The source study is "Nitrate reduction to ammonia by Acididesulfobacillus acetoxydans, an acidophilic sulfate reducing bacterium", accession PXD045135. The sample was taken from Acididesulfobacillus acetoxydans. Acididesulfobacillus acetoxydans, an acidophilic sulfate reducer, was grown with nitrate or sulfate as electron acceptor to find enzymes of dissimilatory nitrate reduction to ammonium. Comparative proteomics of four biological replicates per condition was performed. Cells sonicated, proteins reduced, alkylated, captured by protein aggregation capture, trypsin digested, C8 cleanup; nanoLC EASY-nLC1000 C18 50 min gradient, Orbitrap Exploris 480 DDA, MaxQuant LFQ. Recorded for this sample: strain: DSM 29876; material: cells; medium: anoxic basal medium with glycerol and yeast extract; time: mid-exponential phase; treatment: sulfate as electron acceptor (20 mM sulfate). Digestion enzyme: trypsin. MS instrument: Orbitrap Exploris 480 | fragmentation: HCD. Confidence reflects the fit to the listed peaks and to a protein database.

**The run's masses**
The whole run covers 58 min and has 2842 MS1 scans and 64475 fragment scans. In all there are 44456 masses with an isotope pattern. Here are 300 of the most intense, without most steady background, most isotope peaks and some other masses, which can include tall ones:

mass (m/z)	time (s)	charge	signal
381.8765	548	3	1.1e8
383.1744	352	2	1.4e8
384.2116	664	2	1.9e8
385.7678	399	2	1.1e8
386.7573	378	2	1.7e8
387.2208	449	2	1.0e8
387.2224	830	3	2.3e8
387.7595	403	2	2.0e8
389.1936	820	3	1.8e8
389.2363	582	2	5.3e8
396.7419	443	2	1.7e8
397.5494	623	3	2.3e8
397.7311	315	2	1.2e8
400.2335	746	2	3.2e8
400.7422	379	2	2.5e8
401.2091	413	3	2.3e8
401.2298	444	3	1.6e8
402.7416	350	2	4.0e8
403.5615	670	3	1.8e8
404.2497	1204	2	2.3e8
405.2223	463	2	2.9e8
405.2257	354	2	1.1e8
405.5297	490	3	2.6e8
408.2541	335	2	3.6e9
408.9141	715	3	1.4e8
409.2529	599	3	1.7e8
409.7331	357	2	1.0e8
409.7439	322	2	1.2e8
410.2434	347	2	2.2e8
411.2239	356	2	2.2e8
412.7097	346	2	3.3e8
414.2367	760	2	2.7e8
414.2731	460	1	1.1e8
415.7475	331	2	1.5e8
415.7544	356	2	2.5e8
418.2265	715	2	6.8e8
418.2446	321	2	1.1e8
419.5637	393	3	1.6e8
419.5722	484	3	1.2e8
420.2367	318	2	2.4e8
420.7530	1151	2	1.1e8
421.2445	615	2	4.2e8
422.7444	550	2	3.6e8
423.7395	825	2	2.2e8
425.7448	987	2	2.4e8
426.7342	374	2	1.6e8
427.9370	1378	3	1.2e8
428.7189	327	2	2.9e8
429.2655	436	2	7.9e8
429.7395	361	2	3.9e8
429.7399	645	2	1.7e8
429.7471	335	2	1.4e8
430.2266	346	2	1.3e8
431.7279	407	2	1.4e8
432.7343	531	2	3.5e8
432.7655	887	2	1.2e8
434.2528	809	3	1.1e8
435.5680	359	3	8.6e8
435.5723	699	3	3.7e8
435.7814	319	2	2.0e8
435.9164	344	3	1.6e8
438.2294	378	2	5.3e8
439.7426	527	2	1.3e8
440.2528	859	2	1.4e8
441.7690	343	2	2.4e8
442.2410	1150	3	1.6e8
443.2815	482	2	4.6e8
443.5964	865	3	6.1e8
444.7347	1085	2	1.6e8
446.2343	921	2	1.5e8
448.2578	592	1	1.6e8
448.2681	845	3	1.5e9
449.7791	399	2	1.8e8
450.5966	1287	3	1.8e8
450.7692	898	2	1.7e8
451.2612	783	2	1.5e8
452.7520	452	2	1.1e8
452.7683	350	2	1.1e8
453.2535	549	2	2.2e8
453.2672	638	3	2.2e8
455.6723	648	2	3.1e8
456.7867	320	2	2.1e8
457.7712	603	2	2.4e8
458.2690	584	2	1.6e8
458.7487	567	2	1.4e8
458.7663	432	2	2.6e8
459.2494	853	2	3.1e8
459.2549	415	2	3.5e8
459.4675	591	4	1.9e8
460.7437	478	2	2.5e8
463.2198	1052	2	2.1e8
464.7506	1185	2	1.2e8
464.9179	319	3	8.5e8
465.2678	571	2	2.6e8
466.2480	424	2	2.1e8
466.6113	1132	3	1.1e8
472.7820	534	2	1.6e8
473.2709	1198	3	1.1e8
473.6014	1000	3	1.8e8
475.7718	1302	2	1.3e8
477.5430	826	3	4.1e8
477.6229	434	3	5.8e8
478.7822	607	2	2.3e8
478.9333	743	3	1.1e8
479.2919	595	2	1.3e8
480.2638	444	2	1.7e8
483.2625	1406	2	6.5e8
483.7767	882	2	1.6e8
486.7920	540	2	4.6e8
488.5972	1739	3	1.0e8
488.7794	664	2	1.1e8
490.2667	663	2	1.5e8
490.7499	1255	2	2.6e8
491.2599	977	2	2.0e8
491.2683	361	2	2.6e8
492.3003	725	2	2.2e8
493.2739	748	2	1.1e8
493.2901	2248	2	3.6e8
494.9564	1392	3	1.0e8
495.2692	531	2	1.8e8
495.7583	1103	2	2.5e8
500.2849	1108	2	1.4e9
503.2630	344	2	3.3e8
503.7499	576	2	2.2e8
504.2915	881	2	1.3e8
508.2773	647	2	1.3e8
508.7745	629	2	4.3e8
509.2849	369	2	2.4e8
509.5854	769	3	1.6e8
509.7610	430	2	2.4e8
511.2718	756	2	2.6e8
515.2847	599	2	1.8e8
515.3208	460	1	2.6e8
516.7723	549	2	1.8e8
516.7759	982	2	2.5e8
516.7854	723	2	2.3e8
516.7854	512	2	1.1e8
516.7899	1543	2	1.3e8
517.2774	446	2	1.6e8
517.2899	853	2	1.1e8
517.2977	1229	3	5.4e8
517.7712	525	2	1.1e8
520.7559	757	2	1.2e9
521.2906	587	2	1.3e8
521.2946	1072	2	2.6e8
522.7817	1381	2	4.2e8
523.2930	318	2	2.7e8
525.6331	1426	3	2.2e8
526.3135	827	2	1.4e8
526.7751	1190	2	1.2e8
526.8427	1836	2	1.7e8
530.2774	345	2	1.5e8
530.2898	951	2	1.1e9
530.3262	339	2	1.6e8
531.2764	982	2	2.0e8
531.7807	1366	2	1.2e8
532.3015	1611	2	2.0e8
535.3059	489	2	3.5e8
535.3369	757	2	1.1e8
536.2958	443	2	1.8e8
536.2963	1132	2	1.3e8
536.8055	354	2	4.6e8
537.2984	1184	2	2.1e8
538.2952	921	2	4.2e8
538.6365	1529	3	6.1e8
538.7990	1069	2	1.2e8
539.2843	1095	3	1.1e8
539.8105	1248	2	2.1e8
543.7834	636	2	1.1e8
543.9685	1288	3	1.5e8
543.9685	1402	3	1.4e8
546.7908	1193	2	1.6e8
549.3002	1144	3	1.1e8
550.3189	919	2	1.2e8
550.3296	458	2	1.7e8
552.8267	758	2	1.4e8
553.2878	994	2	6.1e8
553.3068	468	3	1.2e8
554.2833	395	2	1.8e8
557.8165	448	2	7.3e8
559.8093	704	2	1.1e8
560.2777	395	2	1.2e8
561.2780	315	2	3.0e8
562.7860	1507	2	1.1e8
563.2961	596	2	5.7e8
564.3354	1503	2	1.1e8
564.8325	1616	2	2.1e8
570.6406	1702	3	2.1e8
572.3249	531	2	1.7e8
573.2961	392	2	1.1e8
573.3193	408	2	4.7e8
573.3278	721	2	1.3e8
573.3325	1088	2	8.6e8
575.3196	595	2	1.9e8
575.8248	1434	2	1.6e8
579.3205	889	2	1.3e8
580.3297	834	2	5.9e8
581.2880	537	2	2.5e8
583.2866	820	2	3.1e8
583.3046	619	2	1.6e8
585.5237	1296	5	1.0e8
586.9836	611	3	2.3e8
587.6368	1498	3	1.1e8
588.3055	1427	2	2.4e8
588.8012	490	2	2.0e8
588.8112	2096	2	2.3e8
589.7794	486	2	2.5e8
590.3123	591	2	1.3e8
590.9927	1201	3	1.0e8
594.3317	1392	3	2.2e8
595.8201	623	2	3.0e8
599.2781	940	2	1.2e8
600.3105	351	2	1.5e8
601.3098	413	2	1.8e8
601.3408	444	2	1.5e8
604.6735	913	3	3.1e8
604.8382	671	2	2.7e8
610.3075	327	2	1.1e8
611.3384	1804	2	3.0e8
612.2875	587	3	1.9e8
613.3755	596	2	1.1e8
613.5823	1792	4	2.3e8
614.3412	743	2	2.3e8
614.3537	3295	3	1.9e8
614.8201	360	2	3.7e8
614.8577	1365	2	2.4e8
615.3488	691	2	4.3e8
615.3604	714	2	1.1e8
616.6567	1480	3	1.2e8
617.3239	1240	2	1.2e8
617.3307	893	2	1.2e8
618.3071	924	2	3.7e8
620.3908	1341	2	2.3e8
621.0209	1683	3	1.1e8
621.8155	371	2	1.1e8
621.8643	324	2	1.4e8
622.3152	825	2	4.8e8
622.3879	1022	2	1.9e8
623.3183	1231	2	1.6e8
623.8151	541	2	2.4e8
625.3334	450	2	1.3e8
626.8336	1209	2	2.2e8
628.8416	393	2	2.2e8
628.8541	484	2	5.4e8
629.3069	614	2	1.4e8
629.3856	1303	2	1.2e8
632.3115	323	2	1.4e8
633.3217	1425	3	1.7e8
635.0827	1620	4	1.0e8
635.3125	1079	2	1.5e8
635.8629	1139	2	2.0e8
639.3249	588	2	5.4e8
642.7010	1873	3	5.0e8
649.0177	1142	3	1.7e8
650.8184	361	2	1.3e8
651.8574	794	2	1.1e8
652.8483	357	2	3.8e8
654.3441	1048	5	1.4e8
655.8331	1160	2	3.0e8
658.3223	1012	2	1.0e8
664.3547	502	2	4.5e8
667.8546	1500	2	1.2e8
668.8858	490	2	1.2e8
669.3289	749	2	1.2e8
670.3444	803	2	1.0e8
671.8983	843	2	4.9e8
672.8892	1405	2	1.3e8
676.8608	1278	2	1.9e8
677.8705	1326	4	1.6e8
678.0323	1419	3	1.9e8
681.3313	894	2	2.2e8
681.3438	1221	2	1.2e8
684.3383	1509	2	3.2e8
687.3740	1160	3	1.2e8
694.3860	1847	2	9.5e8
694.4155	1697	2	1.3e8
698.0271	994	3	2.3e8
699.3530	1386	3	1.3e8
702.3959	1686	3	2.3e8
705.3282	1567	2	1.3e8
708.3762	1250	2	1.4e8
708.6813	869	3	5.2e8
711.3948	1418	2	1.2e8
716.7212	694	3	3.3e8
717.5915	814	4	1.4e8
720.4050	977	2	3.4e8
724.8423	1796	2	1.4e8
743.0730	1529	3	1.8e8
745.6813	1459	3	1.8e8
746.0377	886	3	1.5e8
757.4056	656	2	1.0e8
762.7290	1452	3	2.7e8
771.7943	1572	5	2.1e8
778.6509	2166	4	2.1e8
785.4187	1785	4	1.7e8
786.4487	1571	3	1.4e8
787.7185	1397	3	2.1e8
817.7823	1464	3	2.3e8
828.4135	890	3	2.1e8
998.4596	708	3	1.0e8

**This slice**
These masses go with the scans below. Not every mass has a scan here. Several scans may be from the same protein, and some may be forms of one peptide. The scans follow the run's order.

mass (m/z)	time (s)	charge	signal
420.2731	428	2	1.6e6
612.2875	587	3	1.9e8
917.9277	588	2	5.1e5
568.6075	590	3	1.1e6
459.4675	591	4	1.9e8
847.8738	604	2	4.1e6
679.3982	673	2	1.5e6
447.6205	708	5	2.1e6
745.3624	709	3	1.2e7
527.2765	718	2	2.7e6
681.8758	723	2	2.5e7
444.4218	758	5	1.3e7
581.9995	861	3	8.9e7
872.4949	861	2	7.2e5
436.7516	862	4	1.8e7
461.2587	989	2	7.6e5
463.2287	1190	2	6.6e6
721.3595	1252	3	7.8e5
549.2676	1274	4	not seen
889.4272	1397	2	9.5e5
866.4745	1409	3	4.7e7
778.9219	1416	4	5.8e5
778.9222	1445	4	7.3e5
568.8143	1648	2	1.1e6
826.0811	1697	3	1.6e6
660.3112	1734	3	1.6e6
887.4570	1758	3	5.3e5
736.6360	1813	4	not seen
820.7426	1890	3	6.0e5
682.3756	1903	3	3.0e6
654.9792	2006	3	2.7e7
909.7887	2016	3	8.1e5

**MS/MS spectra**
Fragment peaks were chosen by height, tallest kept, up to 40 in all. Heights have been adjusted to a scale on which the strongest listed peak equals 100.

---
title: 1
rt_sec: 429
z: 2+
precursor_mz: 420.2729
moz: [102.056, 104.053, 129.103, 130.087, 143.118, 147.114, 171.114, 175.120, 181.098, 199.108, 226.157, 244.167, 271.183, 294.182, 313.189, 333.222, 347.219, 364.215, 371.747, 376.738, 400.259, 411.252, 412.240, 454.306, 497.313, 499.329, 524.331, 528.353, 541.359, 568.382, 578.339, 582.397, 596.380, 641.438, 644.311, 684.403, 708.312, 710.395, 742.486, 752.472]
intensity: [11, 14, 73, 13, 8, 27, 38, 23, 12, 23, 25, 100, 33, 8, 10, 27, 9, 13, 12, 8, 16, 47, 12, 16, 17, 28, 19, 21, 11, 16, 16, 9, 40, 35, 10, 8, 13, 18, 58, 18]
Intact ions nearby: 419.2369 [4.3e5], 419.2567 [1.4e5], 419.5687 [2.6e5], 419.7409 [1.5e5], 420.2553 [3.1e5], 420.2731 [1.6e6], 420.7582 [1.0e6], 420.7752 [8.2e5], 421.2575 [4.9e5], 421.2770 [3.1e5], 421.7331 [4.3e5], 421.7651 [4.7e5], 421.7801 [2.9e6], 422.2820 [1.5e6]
Best hit: PTLKGVPK (confidence 99%)
Labelled peaks:
129.103,y1-H2O
130.087,y1-NH3
147.114,y1
171.114,a2
181.098,b2-H2O
199.108,b2
226.157,y2-H2O
244.167,y2
294.182,b3-H2O
347.219,b7++
371.747,y7++
400.259,y4
497.313,b5
528.353,y5
568.382,a6
596.380,b6
641.438,y6
742.486,y7

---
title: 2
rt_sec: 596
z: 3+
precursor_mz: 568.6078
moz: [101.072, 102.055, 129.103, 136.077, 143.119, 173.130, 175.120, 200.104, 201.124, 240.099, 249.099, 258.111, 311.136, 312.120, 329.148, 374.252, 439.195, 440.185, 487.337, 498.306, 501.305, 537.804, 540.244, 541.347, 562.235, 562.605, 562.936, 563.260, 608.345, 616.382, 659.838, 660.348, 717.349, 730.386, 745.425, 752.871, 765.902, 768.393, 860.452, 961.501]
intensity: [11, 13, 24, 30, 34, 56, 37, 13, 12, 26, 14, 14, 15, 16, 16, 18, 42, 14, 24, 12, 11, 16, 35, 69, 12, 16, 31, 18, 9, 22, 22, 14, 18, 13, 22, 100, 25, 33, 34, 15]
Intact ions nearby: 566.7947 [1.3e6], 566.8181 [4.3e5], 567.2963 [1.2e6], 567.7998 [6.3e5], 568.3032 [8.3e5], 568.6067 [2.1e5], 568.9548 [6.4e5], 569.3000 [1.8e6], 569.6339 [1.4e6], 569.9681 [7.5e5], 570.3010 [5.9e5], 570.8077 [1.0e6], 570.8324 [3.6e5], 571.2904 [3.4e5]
Best hit: QHEANYTDEELAKR (confidence 99%)
Labelled peaks:
101.072,a1
102.055,E immonium
136.077,Y immonium
175.120,y1
249.099,b2-NH3
374.252,y3
487.337,y4
562.235,b5-H2O
562.605,precursor-H2O+++
562.936,precursor-NH3+++
616.382,y5
745.425,y6
860.452,y7
961.501,y8

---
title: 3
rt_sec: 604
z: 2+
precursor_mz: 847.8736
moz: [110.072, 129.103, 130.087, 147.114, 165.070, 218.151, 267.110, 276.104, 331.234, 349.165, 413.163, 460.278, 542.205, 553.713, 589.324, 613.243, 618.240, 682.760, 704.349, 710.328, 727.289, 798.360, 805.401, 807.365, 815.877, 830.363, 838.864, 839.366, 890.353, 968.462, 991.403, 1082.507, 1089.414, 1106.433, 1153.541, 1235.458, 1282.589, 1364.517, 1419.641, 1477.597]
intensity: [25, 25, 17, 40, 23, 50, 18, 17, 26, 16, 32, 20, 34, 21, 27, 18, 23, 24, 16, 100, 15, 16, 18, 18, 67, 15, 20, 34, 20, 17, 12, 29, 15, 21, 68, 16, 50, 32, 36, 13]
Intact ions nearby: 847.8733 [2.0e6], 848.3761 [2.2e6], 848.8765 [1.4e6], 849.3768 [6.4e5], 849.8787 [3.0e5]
Best hit: M(ox)QHEANYTDEELAK (confidence 99%)
Labelled peaks:
110.072,H immonium
129.103,y1-H2O
130.087,y1-NH3
147.114,y1
218.151,y2
267.110,int HE
276.104,b2
331.234,y3
349.165,b3-CH4SO
413.163,b3
460.278,y4
542.205,b4
553.713,b9++
589.324,y5
613.243,b5
618.240,b10++
682.760,b11++
704.349,y6
710.328,y12++
727.289,b6
805.401,y7
815.877,precursor-CH4SO++
838.864,precursor-H2O++
839.366,precursor-NH3++
890.353,b7
968.462,y8
991.403,b8
1082.507,y9
1089.414,b9-NH3
1106.433,b9
1153.541,y10
1235.458,b10
1282.589,y11
1364.517,b11
1419.641,y12
1477.597,b12

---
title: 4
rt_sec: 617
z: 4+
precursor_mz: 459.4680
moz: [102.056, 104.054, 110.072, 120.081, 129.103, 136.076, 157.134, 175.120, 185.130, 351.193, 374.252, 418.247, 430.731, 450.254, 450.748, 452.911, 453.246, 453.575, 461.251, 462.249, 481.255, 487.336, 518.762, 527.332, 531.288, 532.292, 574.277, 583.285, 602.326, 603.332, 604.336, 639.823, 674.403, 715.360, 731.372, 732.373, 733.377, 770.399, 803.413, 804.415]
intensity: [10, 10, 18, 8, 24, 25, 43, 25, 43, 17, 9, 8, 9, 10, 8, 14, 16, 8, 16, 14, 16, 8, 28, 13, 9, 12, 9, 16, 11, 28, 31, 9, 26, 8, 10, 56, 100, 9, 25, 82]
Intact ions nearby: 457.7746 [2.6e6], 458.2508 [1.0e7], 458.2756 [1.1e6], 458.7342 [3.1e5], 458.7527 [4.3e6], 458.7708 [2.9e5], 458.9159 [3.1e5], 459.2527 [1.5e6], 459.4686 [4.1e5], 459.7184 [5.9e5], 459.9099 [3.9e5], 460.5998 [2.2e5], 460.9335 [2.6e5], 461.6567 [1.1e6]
Compared with scan 2, the neutral mass is about 131.04 Da heavier. The two peak together, so the shorter may have broken off the longer in the ion source. Shared peaks include scan 2's y1, y3 and y4.
Best hit: MQHEANYTDEELAKR (confidence 90%)
Labelled peaks:
102.056,E immonium
104.054,M immonium
110.072,H immonium
136.076,Y immonium
175.120,y1
374.252,y3
430.731,y7++
481.255,y8++
487.336,y4

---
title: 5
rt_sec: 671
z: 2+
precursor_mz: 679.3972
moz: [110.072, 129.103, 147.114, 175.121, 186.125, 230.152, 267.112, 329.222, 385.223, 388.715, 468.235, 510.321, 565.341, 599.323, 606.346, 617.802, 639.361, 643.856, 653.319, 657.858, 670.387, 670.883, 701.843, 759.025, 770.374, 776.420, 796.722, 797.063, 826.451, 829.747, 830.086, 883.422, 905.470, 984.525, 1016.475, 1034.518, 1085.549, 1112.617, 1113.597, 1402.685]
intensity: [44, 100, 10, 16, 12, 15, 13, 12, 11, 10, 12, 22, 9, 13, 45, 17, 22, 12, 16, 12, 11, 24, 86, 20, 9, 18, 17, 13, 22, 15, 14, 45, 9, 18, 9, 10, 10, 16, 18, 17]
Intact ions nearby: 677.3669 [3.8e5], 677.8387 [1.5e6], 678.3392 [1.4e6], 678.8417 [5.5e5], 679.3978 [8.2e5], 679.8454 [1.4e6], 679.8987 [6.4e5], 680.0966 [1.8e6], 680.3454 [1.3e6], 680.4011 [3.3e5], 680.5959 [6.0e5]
Best hit: RIDVDVQTGKVK (confidence 99%)
Labelled peaks:
129.103,y1-H2O
147.114,y1
385.223,b3
599.323,b5
606.346,b11++
670.883,precursor-NH3++
826.451,b7
984.525,b9
1112.617,b10
Looks chimeric with: TKVLKDHEPEHPAAEEEHEHVVR [z=4] - y1 175.121, b2 230.152, b3 329.222, y4 510.321, y5 639.361, y6 776.420, y7 905.470, y8 1034.518, y12 1402.685

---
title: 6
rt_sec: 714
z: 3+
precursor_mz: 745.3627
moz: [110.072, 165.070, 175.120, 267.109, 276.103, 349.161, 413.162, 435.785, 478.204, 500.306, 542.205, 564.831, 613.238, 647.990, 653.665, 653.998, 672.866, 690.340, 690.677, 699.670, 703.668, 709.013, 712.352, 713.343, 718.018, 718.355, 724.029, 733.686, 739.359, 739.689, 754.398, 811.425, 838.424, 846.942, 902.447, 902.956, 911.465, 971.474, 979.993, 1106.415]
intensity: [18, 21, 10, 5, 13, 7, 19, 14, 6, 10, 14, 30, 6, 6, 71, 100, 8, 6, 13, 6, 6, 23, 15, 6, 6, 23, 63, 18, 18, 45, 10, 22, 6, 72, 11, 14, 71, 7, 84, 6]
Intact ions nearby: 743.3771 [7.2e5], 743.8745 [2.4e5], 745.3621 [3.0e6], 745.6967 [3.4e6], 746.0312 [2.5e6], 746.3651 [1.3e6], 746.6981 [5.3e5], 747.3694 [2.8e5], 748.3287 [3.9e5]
Relative to scan 3, the neutral mass is about 539.33 Da heavier. The peaks in common include that scan's b2, b3, b4, b5 and b9. Moved by the same mass, divided by the ion's charge: that scan's y12++ to 979.993 (y16++ here).
Best hit: M(ox)QHEANYTDEELAKRNLR (confidence 99%)
Labelled peaks:
110.072,H immonium
175.120,y1
267.109,int HE
276.103,b2
349.161,b3-CH4SO
413.162,b3
435.785,y7++
478.204,b4-CH4SO
500.306,y8++
542.205,b4
564.831,y9++
613.238,b5
653.665,y16+++
653.998,y16+++ isotope
672.866,y11++
724.029,precursor-CH4SO+++
739.359,precursor-H2O+++
739.689,precursor-NH3+++
754.398,y12++
811.425,y13++
838.424,y14-NH3++
846.942,y14++
902.447,y15-H2O++
902.956,y15-NH3++
911.465,y15++
971.474,y16-NH3++
979.993,y16++
1106.415,b9

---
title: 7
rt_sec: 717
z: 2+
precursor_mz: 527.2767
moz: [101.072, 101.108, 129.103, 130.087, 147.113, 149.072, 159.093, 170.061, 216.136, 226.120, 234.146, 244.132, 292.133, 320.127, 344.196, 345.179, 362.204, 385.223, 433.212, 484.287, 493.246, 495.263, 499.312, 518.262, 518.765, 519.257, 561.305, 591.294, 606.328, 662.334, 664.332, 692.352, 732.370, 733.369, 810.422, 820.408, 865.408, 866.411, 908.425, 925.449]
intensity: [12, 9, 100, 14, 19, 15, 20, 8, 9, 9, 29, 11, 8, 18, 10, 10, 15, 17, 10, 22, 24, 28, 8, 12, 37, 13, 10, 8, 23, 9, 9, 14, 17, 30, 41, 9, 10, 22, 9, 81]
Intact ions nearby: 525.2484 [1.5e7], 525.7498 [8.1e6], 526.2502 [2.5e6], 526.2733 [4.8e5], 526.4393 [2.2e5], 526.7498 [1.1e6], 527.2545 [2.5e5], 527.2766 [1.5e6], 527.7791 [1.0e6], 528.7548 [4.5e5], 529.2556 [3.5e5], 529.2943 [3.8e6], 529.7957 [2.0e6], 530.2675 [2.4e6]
Best hit: KDGFLMQSK (confidence 99%)
Labelled peaks:
101.072,Q immonium
101.108,a1
129.103,y1-H2O
130.087,y1-NH3
147.113,y1
216.136,a2
226.120,b2-H2O
234.146,y2
244.132,b2
320.127,int DGF
344.196,y3-H2O
345.179,y3-NH3
362.204,y3
433.212,int DGFL
493.246,y4
518.765,precursor-NH3++
561.305,b5
606.328,y5
692.352,b6
810.422,y7
820.408,b7
908.425,y8-NH3
925.449,y8

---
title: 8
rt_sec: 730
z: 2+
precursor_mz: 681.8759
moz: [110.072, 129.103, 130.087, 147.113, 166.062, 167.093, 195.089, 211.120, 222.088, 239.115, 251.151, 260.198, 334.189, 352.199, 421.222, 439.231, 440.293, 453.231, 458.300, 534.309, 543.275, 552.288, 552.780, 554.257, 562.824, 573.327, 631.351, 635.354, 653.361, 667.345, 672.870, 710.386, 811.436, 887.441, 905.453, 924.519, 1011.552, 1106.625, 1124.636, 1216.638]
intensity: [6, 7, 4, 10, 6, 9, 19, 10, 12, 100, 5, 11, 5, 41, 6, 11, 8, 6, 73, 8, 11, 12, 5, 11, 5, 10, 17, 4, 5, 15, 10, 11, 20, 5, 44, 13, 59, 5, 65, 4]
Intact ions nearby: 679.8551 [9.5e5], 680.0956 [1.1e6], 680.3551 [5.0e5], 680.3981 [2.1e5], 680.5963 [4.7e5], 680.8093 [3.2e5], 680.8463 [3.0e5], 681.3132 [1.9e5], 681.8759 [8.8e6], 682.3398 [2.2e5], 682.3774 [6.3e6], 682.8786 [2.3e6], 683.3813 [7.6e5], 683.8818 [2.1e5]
Best hit: THLSLTHDPTLK (confidence 99%)
Labelled peaks:
110.072,H immonium
129.103,y1-H2O
130.087,y1-NH3
147.113,y1
211.120,a2
239.115,b2
251.151,int HL
260.198,y2
334.189,b3-H2O
352.199,b3
421.222,b4-H2O
439.231,b4
440.293,y4-H2O
453.231,b8++
458.300,y4
534.309,b5-H2O
543.275,b10-H2O++
562.824,y10++
573.327,y5
631.351,y11++
635.354,b6-H2O
653.361,b6
672.870,precursor-H2O++
710.386,y6
811.436,y7
887.441,b8-H2O
905.453,b8
924.519,y8
1011.552,y9
1106.625,y10-H2O
1124.636,y10
1216.638,b11

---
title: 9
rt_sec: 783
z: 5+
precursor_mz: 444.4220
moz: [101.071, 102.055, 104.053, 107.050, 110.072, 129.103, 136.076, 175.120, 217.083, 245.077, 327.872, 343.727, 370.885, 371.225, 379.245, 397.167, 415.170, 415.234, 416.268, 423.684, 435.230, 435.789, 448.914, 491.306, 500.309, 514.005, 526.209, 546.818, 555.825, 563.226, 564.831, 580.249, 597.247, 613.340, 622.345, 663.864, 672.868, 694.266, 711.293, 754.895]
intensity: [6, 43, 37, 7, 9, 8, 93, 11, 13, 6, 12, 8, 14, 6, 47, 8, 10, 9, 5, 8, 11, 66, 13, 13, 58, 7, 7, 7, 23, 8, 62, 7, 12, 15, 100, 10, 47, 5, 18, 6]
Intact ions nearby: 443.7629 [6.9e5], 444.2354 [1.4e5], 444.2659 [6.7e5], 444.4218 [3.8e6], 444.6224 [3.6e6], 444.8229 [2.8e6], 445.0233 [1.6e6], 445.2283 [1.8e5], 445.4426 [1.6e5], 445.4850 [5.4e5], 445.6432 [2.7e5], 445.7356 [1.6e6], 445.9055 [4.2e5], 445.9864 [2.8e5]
Compared with scan 6, this peptide measures about 15.99 Da lighter. Shared peaks include that scan's y1, y7++, y8++, y9++ and y11++. Shifted by that mass: that scan's b3 to 397.167, b4 to 526.209, b5 to 597.247.
Best hit: MQHEANYTDEELAKRNLR (confidence 99%)
Labelled peaks:
101.071,Q immonium
102.055,E immonium
104.053,M immonium
110.072,H immonium
136.076,Y immonium
175.120,y1
217.083,int TD
245.077,int DE
343.727,y5++
379.245,y6++
397.167,b3
415.234,y10+++
435.789,y7++
448.914,y11+++
491.306,y8-H2O++
500.309,y8++
526.209,b4
555.825,y9-H2O++
564.831,y9++
597.247,b5
613.340,y10-H2O++
622.345,y10++
663.864,y11-H2O++
672.868,y11++
694.266,b6-NH3
711.293,b6

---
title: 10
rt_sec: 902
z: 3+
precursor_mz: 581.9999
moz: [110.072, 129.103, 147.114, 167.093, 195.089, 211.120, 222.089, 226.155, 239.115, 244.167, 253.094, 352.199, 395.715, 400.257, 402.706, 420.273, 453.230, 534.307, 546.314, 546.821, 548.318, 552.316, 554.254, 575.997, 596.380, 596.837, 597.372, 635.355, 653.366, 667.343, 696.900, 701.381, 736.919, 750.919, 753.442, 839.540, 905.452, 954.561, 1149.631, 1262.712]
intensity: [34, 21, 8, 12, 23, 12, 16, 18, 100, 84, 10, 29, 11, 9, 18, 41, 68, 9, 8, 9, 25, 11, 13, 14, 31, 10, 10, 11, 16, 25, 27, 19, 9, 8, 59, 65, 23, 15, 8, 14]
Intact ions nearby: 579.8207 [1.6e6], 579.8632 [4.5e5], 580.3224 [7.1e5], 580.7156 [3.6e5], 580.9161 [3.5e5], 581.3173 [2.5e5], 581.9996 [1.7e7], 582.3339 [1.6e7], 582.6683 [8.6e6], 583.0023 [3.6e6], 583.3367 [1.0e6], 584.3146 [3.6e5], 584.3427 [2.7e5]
Compared with scan 8, the neutral mass is about 381.24 Da heavier. Recurring here: that scan's b2, b3, b6, b8, b8++ and y1. Moved by the same mass, divided by the ion's charge: scan 8's y4 to 839.540 (y8 here), y5 to 954.561 (y9 here), y10++ to 753.442 (y14++ here).
Best hit: THLSLTHDPTLKGVPK (confidence 99%)
Labelled peaks:
110.072,H immonium
129.103,y1-H2O
147.114,y1
211.120,a2
226.155,y2-H2O
239.115,b2
244.167,y2
253.094,int HD
352.199,b3
395.715,b7++
400.257,y4
420.273,y8++
453.230,b8++
534.307,b5-H2O
546.314,y10++
548.318,y15+++
552.316,b5
575.997,precursor-H2O+++
596.380,int PTLKGV
596.837,y11++
635.355,b6-H2O
653.366,b6
696.900,y13++
701.381,b13++
750.919,b14++
753.442,y14++
839.540,y8
905.452,b8
954.561,y9

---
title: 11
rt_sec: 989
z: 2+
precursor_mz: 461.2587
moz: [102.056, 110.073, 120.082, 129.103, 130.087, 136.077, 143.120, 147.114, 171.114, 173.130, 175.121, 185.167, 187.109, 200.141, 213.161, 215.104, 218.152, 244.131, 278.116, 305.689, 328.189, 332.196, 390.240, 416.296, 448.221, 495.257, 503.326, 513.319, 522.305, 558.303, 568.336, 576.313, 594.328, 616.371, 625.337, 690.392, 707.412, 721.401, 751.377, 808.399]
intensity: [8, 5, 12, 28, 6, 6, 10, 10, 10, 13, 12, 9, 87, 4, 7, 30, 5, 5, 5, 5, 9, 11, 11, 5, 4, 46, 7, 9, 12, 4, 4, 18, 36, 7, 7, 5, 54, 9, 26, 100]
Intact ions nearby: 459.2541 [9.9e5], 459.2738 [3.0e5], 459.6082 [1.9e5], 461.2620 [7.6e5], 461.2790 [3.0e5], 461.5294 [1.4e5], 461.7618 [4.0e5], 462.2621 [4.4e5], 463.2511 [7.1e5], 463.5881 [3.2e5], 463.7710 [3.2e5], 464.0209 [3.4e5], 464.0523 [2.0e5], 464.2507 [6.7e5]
Best hit: DVLVYGGAK (confidence 99%)
Labelled peaks:
129.103,y1-H2O
130.087,y1-NH3
136.077,Y immonium
147.114,y1
185.167,int VL-CO
187.109,a2
200.141,y2-H2O
213.161,int VL
215.104,b2
218.152,y2
278.116,int YGG
328.189,b3
332.196,y4
495.257,y5
594.328,y6
690.392,y7-NH3
707.412,y7

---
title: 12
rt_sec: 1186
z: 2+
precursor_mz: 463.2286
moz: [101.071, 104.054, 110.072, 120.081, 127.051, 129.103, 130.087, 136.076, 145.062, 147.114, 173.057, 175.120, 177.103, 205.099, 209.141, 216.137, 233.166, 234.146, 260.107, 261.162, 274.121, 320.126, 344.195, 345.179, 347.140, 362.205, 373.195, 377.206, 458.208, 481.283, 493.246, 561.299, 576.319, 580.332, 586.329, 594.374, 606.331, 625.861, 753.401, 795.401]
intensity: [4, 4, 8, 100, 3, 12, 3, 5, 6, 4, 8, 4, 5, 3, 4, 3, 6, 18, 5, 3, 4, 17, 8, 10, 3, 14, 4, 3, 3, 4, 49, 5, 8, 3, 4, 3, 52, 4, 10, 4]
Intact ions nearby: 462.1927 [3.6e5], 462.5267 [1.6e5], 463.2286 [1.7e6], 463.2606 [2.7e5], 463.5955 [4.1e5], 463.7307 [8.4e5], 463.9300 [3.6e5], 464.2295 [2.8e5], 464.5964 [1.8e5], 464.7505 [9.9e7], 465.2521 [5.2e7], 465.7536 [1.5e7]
Against scan 7, the neutral mass is about 128.10 Da lighter. The peaks in common include that scan's y1, y2, y3, y4 and y5.
Best hit: DGFLMQSK (confidence 99%)
Labelled peaks:
101.071,Q immonium
104.054,M immonium
120.081,F immonium
129.103,y1-H2O
130.087,y1-NH3
145.062,a2
147.114,y1
173.057,b2
177.103,int GF-CO
205.099,int GF
216.137,y2-H2O
233.166,int FL-CO
234.146,y2
260.107,int MQ
261.162,int FL
320.126,b3
344.195,y3-H2O
345.179,y3-NH3
347.140,int MQS
362.205,y3
373.195,int LMQ
377.206,y6++
493.246,y4
606.331,y5
753.401,y6

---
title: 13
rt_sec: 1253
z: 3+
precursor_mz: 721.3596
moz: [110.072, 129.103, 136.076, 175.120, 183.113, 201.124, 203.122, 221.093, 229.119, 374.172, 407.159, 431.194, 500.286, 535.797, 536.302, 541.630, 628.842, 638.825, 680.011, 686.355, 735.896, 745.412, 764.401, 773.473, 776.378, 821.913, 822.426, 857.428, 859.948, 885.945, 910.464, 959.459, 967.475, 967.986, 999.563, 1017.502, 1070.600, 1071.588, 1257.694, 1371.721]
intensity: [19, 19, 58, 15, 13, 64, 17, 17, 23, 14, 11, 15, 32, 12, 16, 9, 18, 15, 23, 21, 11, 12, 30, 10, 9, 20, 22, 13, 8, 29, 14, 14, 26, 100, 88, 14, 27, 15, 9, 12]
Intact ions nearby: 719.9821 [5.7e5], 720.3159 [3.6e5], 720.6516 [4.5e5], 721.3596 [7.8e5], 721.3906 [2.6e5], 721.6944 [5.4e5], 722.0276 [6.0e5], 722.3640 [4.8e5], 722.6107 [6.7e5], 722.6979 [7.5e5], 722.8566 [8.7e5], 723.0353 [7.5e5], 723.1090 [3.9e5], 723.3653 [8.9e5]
Best hit: EVYGADGVDWAPEAEAKAKR (confidence 99%)
Labelled peaks:
136.076,Y immonium
175.120,y1
201.124,a2
221.093,int YG
229.119,b2
374.172,b3-H2O
407.159,int YGAD
431.194,b4-H2O
500.286,y9++
535.797,y10++
536.302,y10++ isotope
628.842,y11++
686.355,y12++
735.896,y13++
764.401,y14++
773.473,y7
821.913,y15++
857.428,y16++
885.945,y17++
967.475,y18++
999.563,y9
1070.600,y10
1371.721,y12

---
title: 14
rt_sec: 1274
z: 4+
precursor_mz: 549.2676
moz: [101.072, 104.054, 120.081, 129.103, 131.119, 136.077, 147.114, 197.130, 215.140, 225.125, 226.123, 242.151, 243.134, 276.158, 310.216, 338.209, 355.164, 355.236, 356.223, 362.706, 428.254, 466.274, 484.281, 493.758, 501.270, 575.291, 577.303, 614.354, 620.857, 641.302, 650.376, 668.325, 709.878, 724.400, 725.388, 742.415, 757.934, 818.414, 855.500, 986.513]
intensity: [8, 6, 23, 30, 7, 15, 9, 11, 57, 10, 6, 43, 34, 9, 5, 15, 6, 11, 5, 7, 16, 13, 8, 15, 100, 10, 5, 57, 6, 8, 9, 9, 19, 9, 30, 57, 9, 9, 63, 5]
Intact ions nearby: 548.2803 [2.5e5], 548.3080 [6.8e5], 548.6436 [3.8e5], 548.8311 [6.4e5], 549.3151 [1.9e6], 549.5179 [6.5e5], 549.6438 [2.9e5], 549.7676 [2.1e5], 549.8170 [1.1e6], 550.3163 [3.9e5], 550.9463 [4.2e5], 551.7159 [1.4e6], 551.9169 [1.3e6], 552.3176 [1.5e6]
Best hit: AKRFEADPAYADFATM(ox)M(ox)VK (confidence 90%)
Labelled peaks:
104.054,M immonium
120.081,F immonium
129.103,y1-H2O
136.077,Y immonium
147.114,y1
493.758,b9++
575.291,b10++
577.303,y5-CH4SO
641.302,y5
668.325,b12++
818.414,b7
986.513,b9
Looks chimeric with: EIIQLPQEK [z=2] - b2 243.134, y2 276.158, b4 484.281, y4 501.270, y5 614.354, y6 742.415, y7 855.500

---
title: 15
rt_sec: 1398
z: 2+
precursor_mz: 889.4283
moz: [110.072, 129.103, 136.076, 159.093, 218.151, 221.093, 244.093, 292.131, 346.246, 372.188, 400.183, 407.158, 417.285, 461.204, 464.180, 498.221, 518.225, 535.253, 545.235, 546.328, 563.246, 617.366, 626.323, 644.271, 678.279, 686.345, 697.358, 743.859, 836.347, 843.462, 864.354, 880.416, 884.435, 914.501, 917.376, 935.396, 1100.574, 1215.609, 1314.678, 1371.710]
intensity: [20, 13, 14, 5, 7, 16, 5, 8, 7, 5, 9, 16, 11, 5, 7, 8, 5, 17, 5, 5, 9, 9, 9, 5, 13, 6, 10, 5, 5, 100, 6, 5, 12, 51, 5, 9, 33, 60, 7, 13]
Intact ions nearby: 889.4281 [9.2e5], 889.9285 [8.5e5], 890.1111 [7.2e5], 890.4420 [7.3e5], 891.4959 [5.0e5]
Best hit: YGADGVDWAPEAEAKAK (confidence 99%)
Labelled peaks:
129.103,y1-H2O
136.076,Y immonium
159.093,W immonium
218.151,y2
221.093,b2
244.093,int GAD
292.131,b3
346.246,y3
407.158,b4
417.285,y4
464.180,b5
498.221,int PEAEA
535.253,a6
545.235,b6-H2O
546.328,y5
563.246,b6
617.366,y6
678.279,b7
686.345,y13++
743.859,y14++
843.462,y8
864.354,b8
880.416,precursor-H2O++
914.501,y9
917.376,b9-H2O
935.396,b9
1100.574,y10
1215.609,y11
1314.678,y12
1371.710,y13

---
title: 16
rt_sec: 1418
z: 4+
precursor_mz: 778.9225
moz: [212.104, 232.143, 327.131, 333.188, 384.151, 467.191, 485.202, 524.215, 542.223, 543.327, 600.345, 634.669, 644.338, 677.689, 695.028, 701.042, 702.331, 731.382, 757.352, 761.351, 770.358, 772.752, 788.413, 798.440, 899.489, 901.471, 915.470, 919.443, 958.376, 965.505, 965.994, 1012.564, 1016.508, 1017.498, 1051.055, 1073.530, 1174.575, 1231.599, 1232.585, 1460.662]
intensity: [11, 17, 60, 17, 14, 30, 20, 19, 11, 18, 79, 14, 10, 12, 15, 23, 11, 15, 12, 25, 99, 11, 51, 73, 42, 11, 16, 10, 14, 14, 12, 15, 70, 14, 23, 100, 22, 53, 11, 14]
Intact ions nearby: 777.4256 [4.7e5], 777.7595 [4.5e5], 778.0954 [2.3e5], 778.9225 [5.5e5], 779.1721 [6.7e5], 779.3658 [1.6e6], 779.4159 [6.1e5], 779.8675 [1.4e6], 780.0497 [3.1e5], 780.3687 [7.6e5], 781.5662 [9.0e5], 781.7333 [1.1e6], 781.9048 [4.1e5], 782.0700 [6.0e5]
Best hit: VMERLQNRPDGKYIEVTAITPTPLGEGK (confidence 60%)
Labelled peaks:
600.345,y6
701.042,b18+++
798.440,y8
899.489,y9
915.470,b15++
1012.564,y10
1051.055,b18++
Looks chimeric with: PGGDGTGPMGMGPLTGR [z=2] - b3 212.104, y2 232.143, b4 327.131, y3 333.188, b5 384.151, b6 485.202, b7 542.223, y5 543.327, y8 788.413, b11 958.376, y10 1016.508, y11 1073.530, y12 1174.575, y13 1231.599, y16 1460.662

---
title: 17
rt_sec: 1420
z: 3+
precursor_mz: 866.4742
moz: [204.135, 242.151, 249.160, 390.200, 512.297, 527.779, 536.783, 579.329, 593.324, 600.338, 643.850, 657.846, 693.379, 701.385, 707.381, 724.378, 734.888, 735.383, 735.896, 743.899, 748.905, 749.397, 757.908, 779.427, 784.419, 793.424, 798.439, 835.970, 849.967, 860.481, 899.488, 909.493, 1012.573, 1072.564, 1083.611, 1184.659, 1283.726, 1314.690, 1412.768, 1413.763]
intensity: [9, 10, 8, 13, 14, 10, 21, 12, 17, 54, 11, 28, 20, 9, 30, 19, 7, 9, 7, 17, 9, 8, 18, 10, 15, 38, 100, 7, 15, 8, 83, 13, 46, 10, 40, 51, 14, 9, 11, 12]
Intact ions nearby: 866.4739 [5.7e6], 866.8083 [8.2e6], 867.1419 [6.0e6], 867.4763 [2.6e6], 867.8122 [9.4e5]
Best hit: LQNRPDGKYIEVTAITPTPLGEGK (confidence 99%)
Labelled peaks:
204.135,y2
242.151,b2
390.200,y4
512.297,b4
527.779,b9-H2O++
536.783,b9++
593.324,b10++
600.338,y6
657.846,b11++
701.385,y7
707.381,b12++
724.378,b6
748.905,b13-H2O++
749.397,b13-NH3++
757.908,b13++
784.419,b14-H2O++
793.424,b14++
798.439,y8
849.967,b15++
899.488,y9
909.493,b8
1012.573,y10
1072.564,b9
1083.611,y11
1184.659,y12
1283.726,y13
1314.690,b11
1412.768,y14
1413.763,b12

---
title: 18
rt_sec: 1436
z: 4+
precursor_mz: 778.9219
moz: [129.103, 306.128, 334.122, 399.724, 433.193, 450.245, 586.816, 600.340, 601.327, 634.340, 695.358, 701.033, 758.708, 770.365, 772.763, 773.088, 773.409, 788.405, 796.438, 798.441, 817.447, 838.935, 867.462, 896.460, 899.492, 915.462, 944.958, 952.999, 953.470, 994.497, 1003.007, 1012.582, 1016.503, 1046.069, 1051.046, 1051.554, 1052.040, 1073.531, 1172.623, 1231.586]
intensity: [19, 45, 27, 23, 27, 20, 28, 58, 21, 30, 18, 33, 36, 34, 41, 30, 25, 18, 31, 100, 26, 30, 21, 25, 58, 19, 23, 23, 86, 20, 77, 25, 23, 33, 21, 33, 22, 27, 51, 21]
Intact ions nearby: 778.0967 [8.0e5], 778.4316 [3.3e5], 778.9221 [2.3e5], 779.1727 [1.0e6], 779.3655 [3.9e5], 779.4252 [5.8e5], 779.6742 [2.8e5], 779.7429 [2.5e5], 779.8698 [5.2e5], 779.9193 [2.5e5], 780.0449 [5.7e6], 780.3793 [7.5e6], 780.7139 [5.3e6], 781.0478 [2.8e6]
Compared with scan 17, the neutral mass is about 515.26 Da heavier. Shared peaks include scan 17's y6, y8, y9 and y10. Moved by the same mass, divided by the ion's charge: scan 17's b11++ to 915.462 (b15++ here), b14++ to 1051.046 (b18++ here).
Best hit: VMERLQNRPDGKYIEVTAITPTPLGEGK (confidence 60%)
Labelled peaks:
129.103,y1-H2O
399.724,y8++
450.245,y9++
600.340,y6
701.033,b18+++
798.441,y8
899.492,y9
915.462,b15++
1012.582,y10
1051.046,b18++
1051.554,b18++ isotope

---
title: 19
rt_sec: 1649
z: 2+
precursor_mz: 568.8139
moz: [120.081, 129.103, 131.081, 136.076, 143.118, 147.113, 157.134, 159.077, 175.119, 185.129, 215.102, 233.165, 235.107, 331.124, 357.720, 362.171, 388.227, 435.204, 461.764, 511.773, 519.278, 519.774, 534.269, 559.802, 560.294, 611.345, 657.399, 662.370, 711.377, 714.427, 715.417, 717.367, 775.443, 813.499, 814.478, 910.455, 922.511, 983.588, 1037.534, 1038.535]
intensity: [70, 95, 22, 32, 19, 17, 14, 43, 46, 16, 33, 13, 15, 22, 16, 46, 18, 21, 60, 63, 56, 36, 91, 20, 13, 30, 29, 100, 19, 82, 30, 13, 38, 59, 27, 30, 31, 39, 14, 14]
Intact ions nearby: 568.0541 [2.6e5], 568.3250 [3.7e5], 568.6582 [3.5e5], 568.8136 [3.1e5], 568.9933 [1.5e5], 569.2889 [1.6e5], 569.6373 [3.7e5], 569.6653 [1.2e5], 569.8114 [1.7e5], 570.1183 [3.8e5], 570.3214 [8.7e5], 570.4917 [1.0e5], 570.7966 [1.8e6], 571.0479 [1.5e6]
Best hit: VDFLKVMER (confidence 99%)
Labelled peaks:
120.081,F immonium
175.119,y1
215.102,b2
362.171,b3
388.227,y6++
435.204,y3
461.764,y7++
519.278,y8++
534.269,y4
559.802,precursor-H2O++
560.294,precursor-NH3++
662.370,y5
775.443,y6
922.511,y7
1037.534,y8
1038.535,y8 isotope
Looks chimeric with: TGGDIYIGIVGPVRTGK [z=3] - y1 147.113, b2 159.077, b4 331.124, y6 657.399, y7 714.427, y8 813.499

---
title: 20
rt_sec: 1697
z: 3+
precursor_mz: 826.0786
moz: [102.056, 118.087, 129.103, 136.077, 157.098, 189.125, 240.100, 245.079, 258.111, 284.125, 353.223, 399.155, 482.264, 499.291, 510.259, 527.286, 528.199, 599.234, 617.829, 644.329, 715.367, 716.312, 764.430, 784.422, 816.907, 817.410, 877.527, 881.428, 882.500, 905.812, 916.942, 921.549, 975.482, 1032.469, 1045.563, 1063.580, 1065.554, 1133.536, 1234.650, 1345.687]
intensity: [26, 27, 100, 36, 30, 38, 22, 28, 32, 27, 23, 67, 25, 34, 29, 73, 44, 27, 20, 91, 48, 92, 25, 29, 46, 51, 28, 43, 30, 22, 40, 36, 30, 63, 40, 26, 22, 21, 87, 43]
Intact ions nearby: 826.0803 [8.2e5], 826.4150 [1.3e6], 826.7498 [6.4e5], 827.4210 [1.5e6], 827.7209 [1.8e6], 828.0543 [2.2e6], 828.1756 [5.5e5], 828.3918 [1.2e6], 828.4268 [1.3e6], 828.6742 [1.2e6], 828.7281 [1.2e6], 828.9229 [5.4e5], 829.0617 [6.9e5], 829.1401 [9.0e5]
Best hit: VDLVAREVYGADGVDW(ox)APEAEAK (confidence 40%)
Labelled peaks:
102.056,E immonium
129.103,y1-H2O
136.077,Y immonium
644.329,y6
715.367,y7
716.312,y14++
881.428,b16++
882.500,b8
916.942,b17++
1032.469,y9
1045.563,b9
1345.687,b13

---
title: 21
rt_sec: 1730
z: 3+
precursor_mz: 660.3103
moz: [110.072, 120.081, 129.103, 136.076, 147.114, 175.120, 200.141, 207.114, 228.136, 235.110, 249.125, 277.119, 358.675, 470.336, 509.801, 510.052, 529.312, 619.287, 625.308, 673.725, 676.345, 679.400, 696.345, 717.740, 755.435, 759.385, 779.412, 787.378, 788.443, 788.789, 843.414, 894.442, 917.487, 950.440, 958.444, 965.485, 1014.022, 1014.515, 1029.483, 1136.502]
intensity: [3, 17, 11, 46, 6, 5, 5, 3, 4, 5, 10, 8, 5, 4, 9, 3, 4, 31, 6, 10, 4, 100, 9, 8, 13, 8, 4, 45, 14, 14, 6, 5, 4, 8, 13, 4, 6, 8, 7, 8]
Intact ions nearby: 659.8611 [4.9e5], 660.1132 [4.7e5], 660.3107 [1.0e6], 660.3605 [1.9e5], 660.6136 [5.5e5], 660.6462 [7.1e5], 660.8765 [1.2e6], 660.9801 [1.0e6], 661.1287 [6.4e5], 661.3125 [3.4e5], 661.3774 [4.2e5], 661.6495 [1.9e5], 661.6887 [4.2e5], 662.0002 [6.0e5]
Best hit: RFEADPAYADFATMM(ox)VK (confidence 50%); RFEADPAYADFATM(ox)MVK (confidence 50%)
The peaks do not settle the modification site.
Labelled peaks (best match):
120.081,F immonium
129.103,y1-H2O
136.076,Y immonium
147.114,y1
207.114,int AY-CO
235.110,int AY
249.125,int FE-CO
277.119,int FE
358.675,b6++
619.287,b5
625.308,y5
696.345,y6
759.385,a7
779.412,y7-CH4SO
787.378,b7
843.414,y7
894.442,y8-CH4SO
950.440,b8
958.444,y8
965.485,y9-CH4SO
1029.483,y9
1136.502,b10

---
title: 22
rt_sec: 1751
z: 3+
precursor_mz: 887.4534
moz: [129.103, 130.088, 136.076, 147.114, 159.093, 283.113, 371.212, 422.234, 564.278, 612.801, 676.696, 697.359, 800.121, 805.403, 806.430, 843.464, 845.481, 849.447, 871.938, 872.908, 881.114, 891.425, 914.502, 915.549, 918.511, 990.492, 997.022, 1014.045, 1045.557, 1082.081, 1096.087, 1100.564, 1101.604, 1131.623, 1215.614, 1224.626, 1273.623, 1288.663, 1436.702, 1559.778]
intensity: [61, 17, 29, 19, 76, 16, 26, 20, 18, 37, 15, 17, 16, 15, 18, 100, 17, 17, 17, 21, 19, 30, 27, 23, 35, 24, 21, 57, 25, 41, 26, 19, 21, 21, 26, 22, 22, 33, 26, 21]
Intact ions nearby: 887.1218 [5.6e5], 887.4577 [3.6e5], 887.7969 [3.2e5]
Best hit: VDLVAREVYGADGVDWAPEAEAKAK as its M+1 isotope (confidence 90%)
Labelled peaks:
129.103,y1-H2O
130.088,y1-NH3
136.076,Y immonium
147.114,y1
159.093,W immonium
422.234,y8++
843.464,y8
881.114,precursor-H2O+++
914.502,y9
1045.557,b9
1100.564,y10
1215.614,y11
1288.663,b12
1559.778,b15

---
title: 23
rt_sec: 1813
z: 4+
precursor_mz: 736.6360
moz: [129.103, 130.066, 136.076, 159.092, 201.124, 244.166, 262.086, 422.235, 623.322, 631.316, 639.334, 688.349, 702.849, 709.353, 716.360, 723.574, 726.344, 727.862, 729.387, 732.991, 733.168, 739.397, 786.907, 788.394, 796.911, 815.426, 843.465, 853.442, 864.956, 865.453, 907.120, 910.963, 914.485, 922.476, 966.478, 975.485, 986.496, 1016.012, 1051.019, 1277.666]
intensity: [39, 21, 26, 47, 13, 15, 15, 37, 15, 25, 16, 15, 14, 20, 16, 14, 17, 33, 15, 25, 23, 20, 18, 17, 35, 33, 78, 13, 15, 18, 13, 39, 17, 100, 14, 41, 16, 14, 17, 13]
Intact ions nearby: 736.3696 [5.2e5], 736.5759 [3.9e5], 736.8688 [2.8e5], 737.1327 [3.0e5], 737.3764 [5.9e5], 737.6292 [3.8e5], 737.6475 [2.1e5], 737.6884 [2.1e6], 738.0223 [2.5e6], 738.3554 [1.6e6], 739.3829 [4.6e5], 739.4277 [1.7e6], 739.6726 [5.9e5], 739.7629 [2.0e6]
Best hit: QRVDLVAREVYGADGVDWAPEAEAKAK (confidence 90%)
Labelled peaks:
129.103,y1-H2O
136.076,Y immonium
159.092,W immonium
201.124,y2-NH3
422.235,y8++
729.387,b13++
786.907,b14++
815.426,b15++
843.465,y8
864.956,b16++
865.453,b16++ isotope
914.485,y9
922.476,b17++
1051.019,b19++

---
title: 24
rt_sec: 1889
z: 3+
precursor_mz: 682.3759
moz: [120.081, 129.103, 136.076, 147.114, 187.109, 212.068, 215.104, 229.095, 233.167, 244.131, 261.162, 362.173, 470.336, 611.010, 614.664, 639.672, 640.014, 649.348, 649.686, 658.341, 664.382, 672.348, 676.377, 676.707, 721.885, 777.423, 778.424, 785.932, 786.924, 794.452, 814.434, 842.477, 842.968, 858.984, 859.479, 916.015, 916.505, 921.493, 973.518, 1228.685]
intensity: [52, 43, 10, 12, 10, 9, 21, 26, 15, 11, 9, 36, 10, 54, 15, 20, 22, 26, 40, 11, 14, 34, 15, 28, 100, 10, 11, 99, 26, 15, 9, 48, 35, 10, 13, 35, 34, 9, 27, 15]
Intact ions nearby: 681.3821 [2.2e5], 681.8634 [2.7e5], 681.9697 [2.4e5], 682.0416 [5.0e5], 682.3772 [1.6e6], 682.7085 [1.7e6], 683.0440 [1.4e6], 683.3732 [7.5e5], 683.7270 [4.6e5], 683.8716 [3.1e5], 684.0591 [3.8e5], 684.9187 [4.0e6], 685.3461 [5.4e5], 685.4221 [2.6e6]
Compared with scan 19, this peptide measures about 908.49 Da heavier. The peaks in common include that scan's b2 and b3. Moved by the same mass, divided by the ion's charge: scan 19's y6++ to 842.477 (y14++ here), y7++ to 916.015 (y15++ here), y8++ to 973.518 (y16++ here).
Best hit: VDFLKVMERLQNRPDGK (confidence 99%)
Labelled peaks:
120.081,F immonium
129.103,y1-H2O
147.114,y1
187.109,a2
215.104,b2
233.167,int FL-CO
261.162,int FL
362.173,b3
611.010,y15+++
649.348,y16+++
649.686,y16+++ isotope
672.348,y11++
676.377,precursor-H2O+++
676.707,precursor-H2O+++ isotope
721.885,y12++
777.423,y13-NH3++
785.932,y13++
842.477,y14++
916.015,y15++
921.493,b15++
973.518,y16++

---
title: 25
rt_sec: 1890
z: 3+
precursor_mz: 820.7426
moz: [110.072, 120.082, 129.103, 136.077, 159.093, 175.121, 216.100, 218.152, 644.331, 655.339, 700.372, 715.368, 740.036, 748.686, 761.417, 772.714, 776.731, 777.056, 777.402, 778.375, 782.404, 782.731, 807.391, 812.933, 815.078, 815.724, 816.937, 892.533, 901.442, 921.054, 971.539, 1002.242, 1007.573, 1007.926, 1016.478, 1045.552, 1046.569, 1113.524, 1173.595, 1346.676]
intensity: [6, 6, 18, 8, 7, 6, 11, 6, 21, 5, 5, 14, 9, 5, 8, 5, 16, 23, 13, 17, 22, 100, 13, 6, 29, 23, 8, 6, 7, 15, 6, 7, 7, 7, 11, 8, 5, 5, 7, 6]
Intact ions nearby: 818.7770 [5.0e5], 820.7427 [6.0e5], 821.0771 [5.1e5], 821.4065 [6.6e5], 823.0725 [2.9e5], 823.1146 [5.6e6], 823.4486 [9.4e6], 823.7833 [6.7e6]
Best hit: VDLVAREVYGADGVDWAPEAEAK (confidence 90%)
Labelled peaks:
129.103,y1-H2O
136.077,Y immonium
159.093,W immonium
218.152,y2
644.331,y6
715.368,y7
815.078,precursor-NH3+++
901.442,y8
1016.478,y9
1113.524,b21-NH3++

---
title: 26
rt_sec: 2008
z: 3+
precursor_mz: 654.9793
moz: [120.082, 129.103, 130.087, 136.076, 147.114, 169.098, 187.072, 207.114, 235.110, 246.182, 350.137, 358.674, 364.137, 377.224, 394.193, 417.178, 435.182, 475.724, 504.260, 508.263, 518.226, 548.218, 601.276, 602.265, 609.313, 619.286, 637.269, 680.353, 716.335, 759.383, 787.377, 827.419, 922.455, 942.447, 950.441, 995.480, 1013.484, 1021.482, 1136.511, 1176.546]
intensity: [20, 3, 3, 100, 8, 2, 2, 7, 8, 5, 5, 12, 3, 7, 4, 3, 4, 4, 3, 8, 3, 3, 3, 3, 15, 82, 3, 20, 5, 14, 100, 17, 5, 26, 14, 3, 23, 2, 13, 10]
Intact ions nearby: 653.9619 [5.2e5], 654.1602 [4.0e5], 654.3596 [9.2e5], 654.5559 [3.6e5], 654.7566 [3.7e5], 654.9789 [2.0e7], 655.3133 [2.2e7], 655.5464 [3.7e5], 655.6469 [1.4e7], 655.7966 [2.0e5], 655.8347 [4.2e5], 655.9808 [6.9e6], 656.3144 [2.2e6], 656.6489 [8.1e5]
Best hit: RFEADPAYADFATMMVK (confidence 99%)
Labelled peaks:
120.082,F immonium
129.103,y1-H2O
130.087,y1-NH3
136.076,Y immonium
147.114,y1
169.098,int PA
187.072,int AD
207.114,int AY-CO
235.110,int AY
246.182,y2
350.137,int YAD
358.674,b6++
364.137,int TMM
377.224,y3
394.193,b7++
475.724,b8++
504.260,b4
508.263,y4
518.226,int PAYAD
601.276,b5-H2O
602.265,b5-NH3
609.313,y5
619.286,b5
680.353,y6
716.335,b6
759.383,a7
787.377,b7
827.419,y7
942.447,y8
950.441,b8
995.480,y9-H2O
1013.484,y9
1021.482,b9
1136.511,b10
1176.546,y10

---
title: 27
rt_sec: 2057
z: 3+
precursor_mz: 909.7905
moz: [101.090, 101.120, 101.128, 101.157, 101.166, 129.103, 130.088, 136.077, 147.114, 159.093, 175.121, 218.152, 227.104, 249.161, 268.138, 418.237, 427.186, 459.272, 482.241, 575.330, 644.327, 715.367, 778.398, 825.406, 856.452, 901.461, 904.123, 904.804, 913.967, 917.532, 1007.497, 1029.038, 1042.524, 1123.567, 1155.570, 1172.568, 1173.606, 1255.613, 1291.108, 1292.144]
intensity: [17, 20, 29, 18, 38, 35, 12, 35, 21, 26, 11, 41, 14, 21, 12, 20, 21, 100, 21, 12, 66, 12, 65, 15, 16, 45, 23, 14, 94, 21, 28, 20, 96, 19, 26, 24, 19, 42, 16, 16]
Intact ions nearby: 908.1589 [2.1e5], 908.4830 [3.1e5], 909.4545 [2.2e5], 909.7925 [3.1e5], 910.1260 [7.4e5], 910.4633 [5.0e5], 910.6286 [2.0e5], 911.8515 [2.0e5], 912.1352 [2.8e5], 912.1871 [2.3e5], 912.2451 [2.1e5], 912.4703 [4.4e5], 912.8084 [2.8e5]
Relative to scan 25, the neutral mass is about 267.14 Da heavier. Shared peaks include that scan's y2, y6, y7 and y8.
Best hit: (pyro)-QRVDLVAREVYGADGVDWAPEAEAK (confidence 90%)
Labelled peaks:
129.103,y1-H2O
130.088,y1-NH3
136.077,Y immonium
147.114,y1
159.093,W immonium
218.152,y2
227.104,int PE
418.237,y4
427.186,int PEAE
482.241,b4
575.330,b10++
644.327,y6
715.367,y7
778.398,b14++
856.452,b16++
901.461,y8
904.123,precursor-NH3+++
913.967,b17++
1042.524,b19++
1123.567,y21++
1155.570,b21++
1172.568,y11
1255.613,b23++

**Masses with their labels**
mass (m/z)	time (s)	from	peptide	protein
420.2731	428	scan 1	PTLKGVPK	fhs
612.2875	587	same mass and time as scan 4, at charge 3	MQHEANYTDEELAKR	fhs
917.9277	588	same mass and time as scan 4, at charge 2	MQHEANYTDEELAKR	fhs
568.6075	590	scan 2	QHEANYTDEELAKR	fhs
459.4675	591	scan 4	MQHEANYTDEELAKR	fhs
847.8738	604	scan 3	M(ox)QHEANYTDEELAK	fhs
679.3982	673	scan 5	RIDVDVQTGKVK	fhs
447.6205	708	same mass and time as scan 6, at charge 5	M(ox)QHEANYTDEELAKRNLR	fhs
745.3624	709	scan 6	M(ox)QHEANYTDEELAKRNLR	fhs
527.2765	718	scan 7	KDGFLMQSK	fhs
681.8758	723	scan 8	THLSLTHDPTLK	fhs
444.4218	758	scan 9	MQHEANYTDEELAKRNLR	fhs
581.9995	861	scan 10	THLSLTHDPTLKGVPK	fhs
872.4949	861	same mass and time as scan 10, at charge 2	THLSLTHDPTLKGVPK	fhs
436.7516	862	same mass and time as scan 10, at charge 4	THLSLTHDPTLKGVPK	fhs
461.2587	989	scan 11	DVLVYGGAK	fhs
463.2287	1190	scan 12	DGFLMQSK	fhs
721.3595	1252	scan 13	EVYGADGVDWAPEAEAKAKR	fhs
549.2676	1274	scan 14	AKRFEADPAYADFATM(ox)M(ox)VK	fhs
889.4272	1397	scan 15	YGADGVDWAPEAEAKAK	fhs
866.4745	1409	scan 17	LQNRPDGKYIEVTAITPTPLGEGK	fhs
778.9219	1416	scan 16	VMERLQNRPDGKYIEVTAITPTPLGEGK (uncertain)	fhs, if the peptide is right
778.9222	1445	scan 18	VMERLQNRPDGKYIEVTAITPTPLGEGK (uncertain)	fhs, if the peptide is right
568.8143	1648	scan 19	VDFLKVMER	fhs
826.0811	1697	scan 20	VDLVAREVYGADGVDW(ox)APEAEAK (only a guess)	fhs, if the peptide is right
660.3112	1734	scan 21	RFEADPAYADFATMM(ox)VK (site uncertain)	fhs
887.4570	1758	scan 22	VDLVAREVYGADGVDWAPEAEAKAK as its M+1 isotope	fhs
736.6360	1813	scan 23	QRVDLVAREVYGADGVDWAPEAEAKAK	fhs
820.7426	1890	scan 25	VDLVAREVYGADGVDWAPEAEAK	fhs
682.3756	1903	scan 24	VDFLKVMERLQNRPDGK	fhs
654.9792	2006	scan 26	RFEADPAYADFATMMVK	fhs
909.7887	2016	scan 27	(pyro)-QRVDLVAREVYGADGVDWAPEAEAK	fhs

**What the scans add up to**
- Scans 1, 2, 3, 4, 5, 6, 7, 8, 9, 10, 11, 12, 13, 14, 15, 17, 19, 21, 22, 23, 24, 25, 26 and 27: 22 peptides of Formate--tetrahydrofolate ligase (fhs, A0A8S0VVP6). These scans cover residues 47-79, 156-173, 206-214, 474-533, 541-549 and 572-583 of its 586 residues. Scans 16, 18 and 20 may belong here too.